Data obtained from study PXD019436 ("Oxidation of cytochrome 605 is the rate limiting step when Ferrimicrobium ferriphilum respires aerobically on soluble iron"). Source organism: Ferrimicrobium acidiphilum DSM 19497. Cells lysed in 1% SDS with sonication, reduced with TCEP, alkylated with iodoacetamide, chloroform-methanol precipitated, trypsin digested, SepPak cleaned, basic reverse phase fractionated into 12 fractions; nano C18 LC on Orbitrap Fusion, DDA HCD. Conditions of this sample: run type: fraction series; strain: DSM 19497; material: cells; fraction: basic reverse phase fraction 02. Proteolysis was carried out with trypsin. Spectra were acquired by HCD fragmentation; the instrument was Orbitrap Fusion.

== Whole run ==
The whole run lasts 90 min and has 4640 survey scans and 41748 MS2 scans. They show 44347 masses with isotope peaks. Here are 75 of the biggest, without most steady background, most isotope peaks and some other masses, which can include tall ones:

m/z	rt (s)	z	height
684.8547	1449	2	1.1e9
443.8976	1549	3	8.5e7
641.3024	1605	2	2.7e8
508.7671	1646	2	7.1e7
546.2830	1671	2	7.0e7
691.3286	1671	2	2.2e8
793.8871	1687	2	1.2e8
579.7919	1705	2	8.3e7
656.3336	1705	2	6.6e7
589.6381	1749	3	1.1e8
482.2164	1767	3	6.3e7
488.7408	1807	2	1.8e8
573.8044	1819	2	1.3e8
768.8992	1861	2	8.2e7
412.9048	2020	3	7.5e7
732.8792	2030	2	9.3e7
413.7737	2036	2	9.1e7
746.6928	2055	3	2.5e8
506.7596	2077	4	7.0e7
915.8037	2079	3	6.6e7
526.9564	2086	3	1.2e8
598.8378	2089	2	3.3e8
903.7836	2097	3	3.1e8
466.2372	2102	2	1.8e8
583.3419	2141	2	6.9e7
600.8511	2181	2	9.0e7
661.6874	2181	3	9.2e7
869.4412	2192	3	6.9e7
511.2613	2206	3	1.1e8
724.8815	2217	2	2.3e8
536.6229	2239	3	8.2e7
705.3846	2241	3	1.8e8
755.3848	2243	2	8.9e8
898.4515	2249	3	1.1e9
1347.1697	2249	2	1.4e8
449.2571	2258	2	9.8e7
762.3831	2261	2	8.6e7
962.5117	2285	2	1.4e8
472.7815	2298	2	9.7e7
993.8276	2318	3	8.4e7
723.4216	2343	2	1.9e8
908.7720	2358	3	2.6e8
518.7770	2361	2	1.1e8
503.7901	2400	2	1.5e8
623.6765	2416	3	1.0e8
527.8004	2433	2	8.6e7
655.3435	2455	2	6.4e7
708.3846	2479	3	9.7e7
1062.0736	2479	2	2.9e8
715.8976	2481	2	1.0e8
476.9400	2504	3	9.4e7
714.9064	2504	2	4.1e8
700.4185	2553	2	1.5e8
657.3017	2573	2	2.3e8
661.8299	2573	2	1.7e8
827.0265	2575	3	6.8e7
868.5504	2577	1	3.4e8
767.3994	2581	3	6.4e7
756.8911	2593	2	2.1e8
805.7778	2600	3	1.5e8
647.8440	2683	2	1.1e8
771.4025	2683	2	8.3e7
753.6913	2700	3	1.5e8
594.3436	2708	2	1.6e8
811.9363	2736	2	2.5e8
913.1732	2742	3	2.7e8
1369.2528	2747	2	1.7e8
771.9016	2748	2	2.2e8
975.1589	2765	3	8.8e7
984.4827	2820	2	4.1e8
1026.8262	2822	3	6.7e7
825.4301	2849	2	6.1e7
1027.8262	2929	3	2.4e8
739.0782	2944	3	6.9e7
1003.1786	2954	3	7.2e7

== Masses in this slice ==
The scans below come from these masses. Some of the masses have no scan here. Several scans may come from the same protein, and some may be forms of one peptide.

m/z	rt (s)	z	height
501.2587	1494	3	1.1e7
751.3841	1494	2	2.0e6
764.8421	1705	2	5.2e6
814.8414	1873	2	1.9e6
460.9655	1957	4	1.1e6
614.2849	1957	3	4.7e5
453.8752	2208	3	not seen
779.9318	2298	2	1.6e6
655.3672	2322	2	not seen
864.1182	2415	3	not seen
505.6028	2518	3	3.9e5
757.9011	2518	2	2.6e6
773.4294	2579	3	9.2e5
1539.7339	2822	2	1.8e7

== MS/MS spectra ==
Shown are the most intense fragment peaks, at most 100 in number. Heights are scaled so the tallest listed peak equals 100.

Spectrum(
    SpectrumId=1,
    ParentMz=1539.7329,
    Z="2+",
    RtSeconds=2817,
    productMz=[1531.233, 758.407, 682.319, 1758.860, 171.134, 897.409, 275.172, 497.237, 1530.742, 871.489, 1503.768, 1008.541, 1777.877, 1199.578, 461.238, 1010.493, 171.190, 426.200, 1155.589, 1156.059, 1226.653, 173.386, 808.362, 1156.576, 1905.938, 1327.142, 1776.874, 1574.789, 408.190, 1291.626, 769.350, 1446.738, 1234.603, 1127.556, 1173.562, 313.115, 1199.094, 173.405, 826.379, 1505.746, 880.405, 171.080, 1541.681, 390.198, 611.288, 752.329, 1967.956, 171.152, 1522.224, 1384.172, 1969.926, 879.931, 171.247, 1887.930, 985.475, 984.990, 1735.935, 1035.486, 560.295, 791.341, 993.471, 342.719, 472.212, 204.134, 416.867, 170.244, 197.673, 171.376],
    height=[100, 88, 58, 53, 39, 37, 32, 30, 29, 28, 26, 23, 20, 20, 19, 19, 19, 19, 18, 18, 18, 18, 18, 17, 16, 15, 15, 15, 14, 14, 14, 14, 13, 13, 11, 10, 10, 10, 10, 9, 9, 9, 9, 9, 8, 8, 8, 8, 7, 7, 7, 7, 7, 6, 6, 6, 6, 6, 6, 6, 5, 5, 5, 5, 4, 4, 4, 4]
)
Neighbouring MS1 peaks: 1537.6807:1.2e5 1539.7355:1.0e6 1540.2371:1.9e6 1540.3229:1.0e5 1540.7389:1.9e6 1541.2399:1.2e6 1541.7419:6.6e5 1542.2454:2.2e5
Peaks accounted for: nothing assigned
Shortlist: unknown

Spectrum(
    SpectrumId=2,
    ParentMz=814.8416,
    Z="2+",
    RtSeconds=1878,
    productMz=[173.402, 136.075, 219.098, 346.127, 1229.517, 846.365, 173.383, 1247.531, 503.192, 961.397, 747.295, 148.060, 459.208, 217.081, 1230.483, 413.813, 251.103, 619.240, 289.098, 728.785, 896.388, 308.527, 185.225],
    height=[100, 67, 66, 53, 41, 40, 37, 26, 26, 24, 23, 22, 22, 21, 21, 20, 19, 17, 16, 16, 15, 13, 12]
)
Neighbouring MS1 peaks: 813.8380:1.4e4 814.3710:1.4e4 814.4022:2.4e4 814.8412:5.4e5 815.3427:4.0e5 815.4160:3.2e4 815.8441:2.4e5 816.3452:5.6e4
Peaks accounted for:
mz,ion
136.075,imm(Y)
148.060,y(1)
217.081,b(2)
219.098,y(2)
251.103,internal SY
289.098,internal C(+57.02)Q
346.127,b(3)
459.208,b(4)
503.192,internal C(+57.02)QVD
619.240,b(5)
747.295,b(6)
846.365,b(7)
961.397,b(8)
1229.517,b(11)-H2O
1230.483,b(11)-NH3
1247.531,b(11)
Shortlist:
1. SEELC(+57.02)QVDAQSYAE - firm, 99%
Source protein: Formiminotransferase-cyclodeaminase (FEAC_16140, A0A0D8FTS9)

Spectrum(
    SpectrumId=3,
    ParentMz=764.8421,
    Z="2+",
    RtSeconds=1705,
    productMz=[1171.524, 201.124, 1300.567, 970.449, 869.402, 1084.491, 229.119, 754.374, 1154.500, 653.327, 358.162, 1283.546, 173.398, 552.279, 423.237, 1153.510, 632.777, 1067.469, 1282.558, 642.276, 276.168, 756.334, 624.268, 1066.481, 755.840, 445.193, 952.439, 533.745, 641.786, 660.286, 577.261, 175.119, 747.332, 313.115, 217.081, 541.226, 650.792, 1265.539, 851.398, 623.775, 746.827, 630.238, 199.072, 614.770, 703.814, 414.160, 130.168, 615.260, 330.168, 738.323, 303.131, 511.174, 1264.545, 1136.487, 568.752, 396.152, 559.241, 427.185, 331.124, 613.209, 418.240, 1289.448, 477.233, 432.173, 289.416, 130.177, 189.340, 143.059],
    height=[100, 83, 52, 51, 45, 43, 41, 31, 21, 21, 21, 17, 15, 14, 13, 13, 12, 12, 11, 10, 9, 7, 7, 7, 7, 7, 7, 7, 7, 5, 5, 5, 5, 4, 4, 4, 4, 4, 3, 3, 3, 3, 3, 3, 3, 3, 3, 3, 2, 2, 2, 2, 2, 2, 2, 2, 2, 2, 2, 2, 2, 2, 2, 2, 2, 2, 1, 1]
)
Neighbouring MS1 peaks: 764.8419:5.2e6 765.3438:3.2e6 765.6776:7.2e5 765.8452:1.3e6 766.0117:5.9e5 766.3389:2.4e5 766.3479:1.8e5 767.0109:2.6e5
Peaks accounted for:
mz,ion
175.119,y(1)
199.072,internal ES-H2O
201.124,a(2)
217.081,internal ES
229.119,b(2)
276.168,y(2)
303.131,internal SNT
313.115,internal ESN-H2O
330.168,a(3)
331.124,internal ESN
358.162,b(3)
423.237,y(3)
427.185,b(4)-H2O
432.173,internal ESNT
445.193,b(4)
533.745,y(9)-H2O²⁺
541.226,b(5)-H2O
552.279,y(4)
559.241,b(5)
577.261,y(10)-H2O²⁺
641.786,y(11)-H2O²⁺
642.276,b(6)-H2O
650.792,y(11)²⁺
653.327,y(5)
660.286,b(6)
754.374,y(6)
755.840,p-H2O²⁺
756.334,p-NH3²⁺
851.398,y(7)-H2O
869.402,y(7)
952.439,y(8)-H2O
970.449,y(8)
1066.481,y(9)-H2O
1067.469,y(9)-NH3
1084.491,y(9)
1153.510,y(10)-H2O
1154.500,y(10)-NH3
1171.524,y(10)
1282.558,y(11)-H2O
1283.546,y(11)-NH3
1300.567,y(11)
Shortlist:
1. DIESNTDTTEFTR - firm, 99%
Source protein: Formiminotransferase-cyclodeaminase (FEAC_16140, A0A0D8FTS9)

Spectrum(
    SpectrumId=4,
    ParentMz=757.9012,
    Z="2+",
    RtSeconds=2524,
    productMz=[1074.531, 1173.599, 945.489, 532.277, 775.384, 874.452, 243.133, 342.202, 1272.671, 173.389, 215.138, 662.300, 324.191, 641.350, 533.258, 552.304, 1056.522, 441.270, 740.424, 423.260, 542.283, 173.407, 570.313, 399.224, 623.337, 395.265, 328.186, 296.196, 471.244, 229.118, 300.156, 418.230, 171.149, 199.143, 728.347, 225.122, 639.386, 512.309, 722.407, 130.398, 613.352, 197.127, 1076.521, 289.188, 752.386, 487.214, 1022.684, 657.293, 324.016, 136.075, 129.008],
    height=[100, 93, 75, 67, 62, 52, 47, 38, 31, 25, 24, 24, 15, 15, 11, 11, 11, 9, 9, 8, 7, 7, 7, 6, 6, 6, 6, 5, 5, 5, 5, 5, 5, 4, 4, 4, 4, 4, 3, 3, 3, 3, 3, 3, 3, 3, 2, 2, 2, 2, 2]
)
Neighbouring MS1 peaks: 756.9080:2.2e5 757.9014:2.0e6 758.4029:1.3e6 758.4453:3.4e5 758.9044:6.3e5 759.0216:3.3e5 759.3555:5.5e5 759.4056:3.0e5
Peaks accounted for:
mz,ion
171.149,internal VV-CO
199.143,internal VV
215.138,a(2)
225.122,b(2)-H2O
229.118,internal VE
243.133,b(2)
289.188,y(3)
300.156,internal VEA
324.191,b(3)-H2O
328.186,internal VVE
342.202,b(3)
399.224,internal VVEA
418.230,y(4)
423.260,b(4)-H2O
441.270,b(4)
533.258,y(5)
552.304,b(5)-H2O
570.313,b(5)
613.352,a(6)
623.337,b(6)-H2O
641.350,b(6)
662.300,y(6)
722.407,b(7)-H2O
740.424,b(7)
775.384,y(7)
874.452,y(8)
945.489,y(9)
1056.522,y(10)-H2O
1074.531,y(10)
1173.599,y(11)
1272.671,y(12)
Shortlist:
1. ELVVEAVIEDEAAK - firm, 99%
Source protein: 3-hydroxybutyryl-CoA dehydrogenase (fadB21, A0A0D8FYK9)

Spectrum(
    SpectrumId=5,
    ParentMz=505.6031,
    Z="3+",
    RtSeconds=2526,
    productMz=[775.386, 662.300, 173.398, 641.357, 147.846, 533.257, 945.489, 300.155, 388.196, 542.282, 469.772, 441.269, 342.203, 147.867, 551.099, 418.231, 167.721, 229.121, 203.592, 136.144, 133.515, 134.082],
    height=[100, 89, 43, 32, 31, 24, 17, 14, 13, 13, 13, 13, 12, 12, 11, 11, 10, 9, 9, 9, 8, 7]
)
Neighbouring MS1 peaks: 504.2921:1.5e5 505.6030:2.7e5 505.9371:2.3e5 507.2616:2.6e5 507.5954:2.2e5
The same neutral mass as scan 4, in a different charge state and at about the same time. Shared peaks include that scan's b(3), b(4), b(6), y(4), y(5), y(6), y(7) and y(9).
Peaks accounted for:
mz,ion
300.155,internal VEA
342.203,b(3)
388.196,y(7)²⁺
418.231,y(4)
441.269,b(4)
533.257,y(5)
641.357,b(6)
662.300,y(6)
775.386,y(7)
945.489,y(9)
Shortlist:
1. ELVVEAVIEDEAAK - firm, 99%
Source protein: 3-hydroxybutyryl-CoA dehydrogenase (fadB21, A0A0D8FYK9)

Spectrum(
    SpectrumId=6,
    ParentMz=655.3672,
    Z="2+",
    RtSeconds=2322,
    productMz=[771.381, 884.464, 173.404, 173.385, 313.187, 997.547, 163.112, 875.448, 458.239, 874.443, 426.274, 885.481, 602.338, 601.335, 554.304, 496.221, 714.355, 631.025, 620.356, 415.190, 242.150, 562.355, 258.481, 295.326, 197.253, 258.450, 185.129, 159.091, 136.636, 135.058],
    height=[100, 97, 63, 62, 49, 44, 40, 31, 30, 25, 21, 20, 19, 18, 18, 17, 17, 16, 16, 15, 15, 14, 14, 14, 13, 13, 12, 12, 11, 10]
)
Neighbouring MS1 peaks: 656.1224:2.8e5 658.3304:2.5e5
Peaks accounted for:
mz,ion
185.129,b(2)
242.150,internal IQ
313.187,b(3)
426.274,b(4)
714.355,y(6)
771.381,y(7)
884.464,y(8)
997.547,y(9)
Shortlist:
1. AIQILGGYGYVR - good, 90%
Source protein: Acyl-CoA dehydrogenase (acdA4, A0A0D8FTX5)

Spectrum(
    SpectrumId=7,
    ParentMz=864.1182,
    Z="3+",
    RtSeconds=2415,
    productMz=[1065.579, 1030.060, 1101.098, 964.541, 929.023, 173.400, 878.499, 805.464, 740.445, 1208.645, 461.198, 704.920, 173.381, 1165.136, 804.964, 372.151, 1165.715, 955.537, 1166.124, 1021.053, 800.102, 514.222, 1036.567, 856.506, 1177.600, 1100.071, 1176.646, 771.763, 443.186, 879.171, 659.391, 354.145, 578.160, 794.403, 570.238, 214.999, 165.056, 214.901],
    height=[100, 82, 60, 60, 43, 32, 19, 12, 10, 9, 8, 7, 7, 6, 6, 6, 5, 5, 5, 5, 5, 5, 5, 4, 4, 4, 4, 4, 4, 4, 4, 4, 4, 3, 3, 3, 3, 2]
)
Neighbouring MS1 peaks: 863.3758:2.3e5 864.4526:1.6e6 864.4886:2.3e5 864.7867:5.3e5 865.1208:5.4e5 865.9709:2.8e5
Peaks accounted for:
mz,ion
372.151,b(4)-H2O
443.186,b(5)-H2O
461.198,b(5)
514.222,b(6)-H2O
704.920,y(14)²⁺
740.445,y(15)²⁺
804.964,y(16)²⁺
856.506,y(9)
878.499,y(17)²⁺
929.023,y(18)²⁺
955.537,y(19)-H2O²⁺
964.541,y(19)²⁺
1021.053,y(20)-H2O²⁺
1030.060,y(20)²⁺
1065.579,y(21)²⁺
1101.098,y(22)²⁺
1165.136,y(23)²⁺
1165.715,y(12)
1208.645,y(24)²⁺
Shortlist:
1. SSSQAAMATFEASRPLVGAQALGIAR - firm, 99%
Source protein: Acyl-CoA dehydrogenase (acdA4, A0A0D8FTX5)

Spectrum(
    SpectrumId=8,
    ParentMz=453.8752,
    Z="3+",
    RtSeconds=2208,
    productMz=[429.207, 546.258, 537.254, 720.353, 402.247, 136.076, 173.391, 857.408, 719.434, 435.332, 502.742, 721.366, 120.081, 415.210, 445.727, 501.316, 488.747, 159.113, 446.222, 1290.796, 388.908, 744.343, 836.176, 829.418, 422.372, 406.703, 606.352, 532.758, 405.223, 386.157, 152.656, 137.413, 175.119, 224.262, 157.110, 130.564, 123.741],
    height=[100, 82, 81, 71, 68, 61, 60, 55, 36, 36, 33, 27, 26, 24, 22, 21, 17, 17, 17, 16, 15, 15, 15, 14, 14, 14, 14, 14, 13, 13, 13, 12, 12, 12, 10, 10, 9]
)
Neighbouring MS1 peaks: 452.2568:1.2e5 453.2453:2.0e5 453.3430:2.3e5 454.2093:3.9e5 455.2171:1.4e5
Peaks accounted for:
mz,ion
120.081,imm(F)
136.076,imm(Y)
405.223,b(3)
429.207,b(6)²⁺
502.742,b(7)²⁺
537.254,b(8)-H2O²⁺
546.258,b(8)²⁺
720.353,b(5)
829.418,a(6)
857.408,b(6)
Shortlist:
1. RTFWEHFSYS - firm, 98%
Source protein: Cytochrome c oxidase subunit 1 (ctaD2, A0A0D8FS82)

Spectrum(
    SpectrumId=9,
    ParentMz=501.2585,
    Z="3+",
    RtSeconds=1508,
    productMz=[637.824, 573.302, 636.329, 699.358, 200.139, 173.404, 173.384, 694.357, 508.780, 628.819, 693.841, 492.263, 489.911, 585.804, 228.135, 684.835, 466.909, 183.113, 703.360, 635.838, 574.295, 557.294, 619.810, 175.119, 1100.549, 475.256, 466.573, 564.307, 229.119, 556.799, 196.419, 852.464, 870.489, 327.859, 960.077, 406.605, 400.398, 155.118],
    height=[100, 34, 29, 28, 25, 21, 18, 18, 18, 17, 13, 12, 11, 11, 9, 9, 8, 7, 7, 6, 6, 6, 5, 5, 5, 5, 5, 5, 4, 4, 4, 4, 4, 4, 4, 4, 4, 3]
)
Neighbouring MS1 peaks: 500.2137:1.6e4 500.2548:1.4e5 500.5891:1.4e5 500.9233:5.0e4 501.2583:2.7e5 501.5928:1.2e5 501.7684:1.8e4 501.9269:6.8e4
Peaks accounted for:
mz,ion
175.119,y(1)
200.139,a(2)
228.135,b(2)
508.780,y(8)²⁺
573.302,y(9)²⁺
628.819,y(10)-H2O²⁺
637.824,y(10)²⁺
Shortlist:
1. NLEESRQ(+0.98)QVIER - tentative, 45%
2. NLEESRQQ(+0.98)VIER - tentative, 40%
The site of the modification is ambiguous.
Source protein: UPF0145 protein FEAC_18460 (FEAC_18460, A0A0D8FVT5)

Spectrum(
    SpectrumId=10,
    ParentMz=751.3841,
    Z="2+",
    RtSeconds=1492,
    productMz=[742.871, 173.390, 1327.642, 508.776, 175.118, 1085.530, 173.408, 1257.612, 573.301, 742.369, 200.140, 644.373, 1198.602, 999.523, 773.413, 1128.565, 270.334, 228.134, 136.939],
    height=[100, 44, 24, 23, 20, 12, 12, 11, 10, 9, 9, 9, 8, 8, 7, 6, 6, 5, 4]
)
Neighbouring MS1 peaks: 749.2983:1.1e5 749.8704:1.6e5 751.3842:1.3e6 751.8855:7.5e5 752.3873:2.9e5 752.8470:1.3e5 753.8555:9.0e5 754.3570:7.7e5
Peaks accounted for:
mz,ion
175.118,y(1)
200.140,a(2)
228.134,b(2)
508.776,y(8)²⁺
573.301,y(9)²⁺
644.373,y(5)
742.369,p-H2O²⁺
742.871,p-NH3²⁺
773.413,y(6)
999.523,y(8)-NH3
1085.530,b(9)
1128.565,y(9)-NH3
1198.602,b(10)
1257.612,y(10)-NH3
1327.642,b(11)
Shortlist:
1. NLEESRQ(+0.98)QVIER - fair, 80%
2. NLEESRQQ(+0.98)VIER - speculative, 15%
The site of the modification is ambiguous.
Source protein: UPF0145 protein FEAC_18460 (FEAC_18460, A0A0D8FVT5)

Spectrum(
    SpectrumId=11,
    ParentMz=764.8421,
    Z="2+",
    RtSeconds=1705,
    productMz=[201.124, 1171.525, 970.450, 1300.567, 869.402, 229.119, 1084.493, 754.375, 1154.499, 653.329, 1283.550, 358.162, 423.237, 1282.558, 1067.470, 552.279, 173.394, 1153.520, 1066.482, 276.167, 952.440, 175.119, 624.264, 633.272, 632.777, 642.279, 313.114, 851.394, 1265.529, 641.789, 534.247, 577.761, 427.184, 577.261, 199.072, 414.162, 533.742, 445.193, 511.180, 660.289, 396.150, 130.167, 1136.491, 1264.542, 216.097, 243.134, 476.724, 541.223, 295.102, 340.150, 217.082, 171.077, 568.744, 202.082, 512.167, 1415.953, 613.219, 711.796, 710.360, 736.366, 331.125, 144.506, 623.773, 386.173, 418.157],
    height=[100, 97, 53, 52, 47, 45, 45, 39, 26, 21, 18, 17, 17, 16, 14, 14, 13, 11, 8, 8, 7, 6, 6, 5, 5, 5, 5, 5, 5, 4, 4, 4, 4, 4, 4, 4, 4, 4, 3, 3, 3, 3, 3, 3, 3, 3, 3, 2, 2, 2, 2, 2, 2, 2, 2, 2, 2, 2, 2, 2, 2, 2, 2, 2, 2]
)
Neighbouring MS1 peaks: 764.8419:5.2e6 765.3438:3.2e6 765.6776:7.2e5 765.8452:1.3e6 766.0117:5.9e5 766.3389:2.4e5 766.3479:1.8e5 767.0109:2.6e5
The same precursor as scan 3 and at about the same time. Recurring here: that scan's y(4), y(5), y(6), y(7), y(8), y(9), y(10) and y(11).
Peaks accounted for:
mz,ion
175.119,y(1)
199.072,internal ES-H2O
201.124,a(2)
202.082,internal SN
216.097,internal NT
217.082,internal ES
229.119,b(2)
243.134,internal IE
276.167,y(2)
313.114,internal ESN-H2O
331.125,internal ESN
340.150,b(3)-H2O
358.162,b(3)
418.157,internal SNTD
423.237,y(3)
427.184,b(4)-H2O
445.193,b(4)
476.724,y(8)-H2O²⁺
533.742,y(9)-H2O²⁺
534.247,y(9)-H2O²⁺ 13C
541.223,b(5)-H2O
552.279,y(4)
577.261,y(10)-H2O²⁺
577.761,y(10)-H2O²⁺ 13C
641.789,y(11)-H2O²⁺
642.279,b(6)-H2O
653.329,y(5)
660.289,b(6)
736.366,y(6)-H2O
754.375,y(6)
851.394,y(7)-H2O
869.402,y(7)
952.440,y(8)-H2O
970.450,y(8)
1066.482,y(9)-H2O
1067.470,y(9)-NH3
1084.493,y(9)
1153.520,y(10)-H2O
1154.499,y(10)-NH3
1171.525,y(10)
1282.558,y(11)-H2O
1283.550,y(11)-NH3
1300.567,y(11)
Shortlist:
1. DIESNTDTTEFTR - firm, 99%
Source protein: Formiminotransferase-cyclodeaminase (FEAC_16140, A0A0D8FTS9)

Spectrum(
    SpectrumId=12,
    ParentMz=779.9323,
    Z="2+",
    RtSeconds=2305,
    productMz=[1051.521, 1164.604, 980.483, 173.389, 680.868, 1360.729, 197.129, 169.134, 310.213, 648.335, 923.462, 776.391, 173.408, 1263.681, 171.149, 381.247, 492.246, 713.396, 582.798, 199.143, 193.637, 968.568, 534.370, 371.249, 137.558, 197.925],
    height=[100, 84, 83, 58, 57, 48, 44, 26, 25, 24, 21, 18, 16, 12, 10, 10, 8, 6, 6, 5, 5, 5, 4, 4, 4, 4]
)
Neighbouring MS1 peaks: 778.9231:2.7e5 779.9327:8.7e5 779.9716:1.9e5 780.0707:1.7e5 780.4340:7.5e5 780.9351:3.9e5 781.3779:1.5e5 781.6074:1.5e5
Peaks accounted for:
mz,ion
169.134,internal VP-CO
171.149,a(2)
197.129,internal VP
199.143,b(2)
310.213,internal PVI
492.246,y(4)
648.335,y(6)
680.868,y(13)²⁺
776.391,y(7)
923.462,y(8)
968.568,b(10)
980.483,y(9)
1051.521,y(10)
1164.604,y(11)
1263.681,y(12)
1360.729,y(13)
Shortlist:
1. VVPVIAGFQGVSTER - firm, 99%
Source protein: Aspartokinase (ask, A0A0D8FUD5)

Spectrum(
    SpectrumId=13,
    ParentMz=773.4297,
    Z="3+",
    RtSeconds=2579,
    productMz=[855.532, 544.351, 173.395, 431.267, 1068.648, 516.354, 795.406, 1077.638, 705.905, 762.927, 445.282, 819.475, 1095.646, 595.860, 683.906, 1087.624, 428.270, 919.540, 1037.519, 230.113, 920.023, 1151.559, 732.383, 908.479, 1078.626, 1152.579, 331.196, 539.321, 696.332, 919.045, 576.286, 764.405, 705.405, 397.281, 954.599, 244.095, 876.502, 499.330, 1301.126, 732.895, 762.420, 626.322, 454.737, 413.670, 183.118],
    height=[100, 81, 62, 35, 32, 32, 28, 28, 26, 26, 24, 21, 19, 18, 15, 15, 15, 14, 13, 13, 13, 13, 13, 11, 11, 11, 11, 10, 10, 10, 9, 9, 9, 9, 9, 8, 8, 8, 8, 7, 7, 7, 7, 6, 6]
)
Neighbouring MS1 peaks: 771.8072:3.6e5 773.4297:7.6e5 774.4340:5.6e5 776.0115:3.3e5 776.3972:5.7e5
Peaks accounted for:
mz,ion
397.281,internal LLLG
428.270,y(9)²⁺
454.737,b(9)²⁺
576.286,b(11)²⁺
696.332,b(7)
705.905,y(14)²⁺
732.383,b(14)²⁺
795.406,b(8)
855.532,y(9)
908.479,b(9)
954.599,y(10)
1037.519,b(10)
1068.648,y(11)
1151.559,b(11)
Shortlist:
1. ASHTAEVVLENVNVPGTLLLGGK - good, 90%
Source protein: Acyl-CoA dehydrogenase (acdA4, A0A0D8FTX5)

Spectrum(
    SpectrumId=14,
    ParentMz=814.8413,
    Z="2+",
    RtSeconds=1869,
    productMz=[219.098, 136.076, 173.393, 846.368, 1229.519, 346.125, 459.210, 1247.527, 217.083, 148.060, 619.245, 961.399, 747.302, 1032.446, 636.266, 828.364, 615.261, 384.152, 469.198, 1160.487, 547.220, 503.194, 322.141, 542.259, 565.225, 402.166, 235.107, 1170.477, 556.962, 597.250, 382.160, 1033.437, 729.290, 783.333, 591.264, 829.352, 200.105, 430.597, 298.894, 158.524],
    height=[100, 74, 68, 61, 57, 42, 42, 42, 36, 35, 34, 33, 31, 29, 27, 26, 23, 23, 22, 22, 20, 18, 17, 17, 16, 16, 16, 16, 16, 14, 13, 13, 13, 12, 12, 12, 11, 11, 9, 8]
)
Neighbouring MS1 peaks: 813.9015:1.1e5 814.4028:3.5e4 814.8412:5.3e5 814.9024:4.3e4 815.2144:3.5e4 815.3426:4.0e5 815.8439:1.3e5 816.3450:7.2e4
The same precursor as scan 2 and at about the same time. Recurring here: scan 2's b(4), b(5), b(6), b(7), b(8), b(11), y(1) and y(2).
Peaks accounted for:
mz,ion
136.076,imm(Y)
148.060,y(1)
200.105,internal AQ
217.083,b(2)
219.098,y(2)
235.107,internal YA
322.141,internal SYA
346.125,b(3)
382.160,y(3)
402.166,internal DAQS
459.210,b(4)
469.198,y(4)
503.194,internal C(+57.02)QVD
597.250,y(5)
619.245,b(5)
729.290,b(6)-H2O
747.302,b(6)
828.364,b(7)-H2O
829.352,b(7)-NH3
846.368,b(7)
961.399,b(8)
1032.446,b(9)
1160.487,b(10)
1170.477,y(10)
1229.519,b(11)-H2O
1247.527,b(11)
Shortlist:
1. SEELC(+57.02)QVDAQSYAE - firm, 99%
Source protein: Formiminotransferase-cyclodeaminase (FEAC_16140, A0A0D8FTS9)

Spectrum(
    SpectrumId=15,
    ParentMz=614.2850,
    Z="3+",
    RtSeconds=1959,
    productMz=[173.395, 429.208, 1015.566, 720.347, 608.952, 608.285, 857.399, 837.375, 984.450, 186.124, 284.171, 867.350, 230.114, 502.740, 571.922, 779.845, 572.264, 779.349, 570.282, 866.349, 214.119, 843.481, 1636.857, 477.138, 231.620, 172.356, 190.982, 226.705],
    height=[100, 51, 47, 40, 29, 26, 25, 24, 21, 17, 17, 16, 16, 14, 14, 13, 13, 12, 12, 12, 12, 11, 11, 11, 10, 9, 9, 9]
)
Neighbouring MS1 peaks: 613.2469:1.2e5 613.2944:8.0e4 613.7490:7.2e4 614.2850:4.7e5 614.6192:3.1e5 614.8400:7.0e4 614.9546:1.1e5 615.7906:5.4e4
Relative to scan 8, the neutral mass is about 481.23 Da heavier. The peaks in common include that scan's b(5), b(6), b(6)²⁺ and b(7)²⁺.
Peaks accounted for:
mz,ion
284.171,y(2)
429.208,b(6)²⁺
502.740,b(7)²⁺
608.285,p-H2O³⁺
720.347,b(5)
779.349,b(12)²⁺
779.845,b(12)²⁺ 13C
837.375,y(7)
857.399,b(6)
984.450,y(8)
Shortlist:
1. RTFWEHFSYSTDHK - good, 90%
Source protein: Cytochrome c oxidase subunit 1 (ctaD2, A0A0D8FS82)

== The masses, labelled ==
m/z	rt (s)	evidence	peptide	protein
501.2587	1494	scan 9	NLEESRQ(+0.98)QVIER (site uncertain)	UPF0145 protein FEAC_18460 (A0A0D8FVT5)
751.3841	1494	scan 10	NLEESRQ(+0.98)QVIER (site uncertain)	UPF0145 protein FEAC_18460 (A0A0D8FVT5)
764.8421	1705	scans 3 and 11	DIESNTDTTEFTR	Formiminotransferase-cyclodeaminase (A0A0D8FTS9)
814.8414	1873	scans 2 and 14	SEELC(+57.02)QVDAQSYAE	Formiminotransferase-cyclodeaminase (A0A0D8FTS9)
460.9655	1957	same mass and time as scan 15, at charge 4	RTFWEHFSYSTDHK	ctaD2
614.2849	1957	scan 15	RTFWEHFSYSTDHK	ctaD2
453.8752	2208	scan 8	RTFWEHFSYS	ctaD2
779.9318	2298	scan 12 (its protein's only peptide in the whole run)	VVPVIAGFQGVSTER	ask (rests on one peptide)
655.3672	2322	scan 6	AIQILGGYGYVR	acdA4
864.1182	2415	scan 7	SSSQAAMATFEASRPLVGAQALGIAR	acdA4
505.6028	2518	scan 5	ELVVEAVIEDEAAK	fadB21
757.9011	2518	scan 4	ELVVEAVIEDEAAK	fadB21
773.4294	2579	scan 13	ASHTAEVVLENVNVPGTLLLGGK	acdA4
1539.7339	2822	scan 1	unknown	-

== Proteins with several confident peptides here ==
- Scans 2, 3, 11 and 14: 2 peptides of Formiminotransferase-cyclodeaminase (FEAC_16140, A0A0D8FTS9). These scans cover residues 79-92 and 176-188 of its 210 residues.
- Scans 6, 7 and 13: 3 peptides of Acyl-CoA dehydrogenase (acdA4, A0A0D8FTX5). These scans cover residues 212-234, 250-275 and 355-366 of its 404 residues.
- Scans 8 and 15: 2 peptides of Cytochrome c oxidase subunit 1 (ctaD2, A0A0D8FS82). These scans cover residues 110-123 of its 649 residues.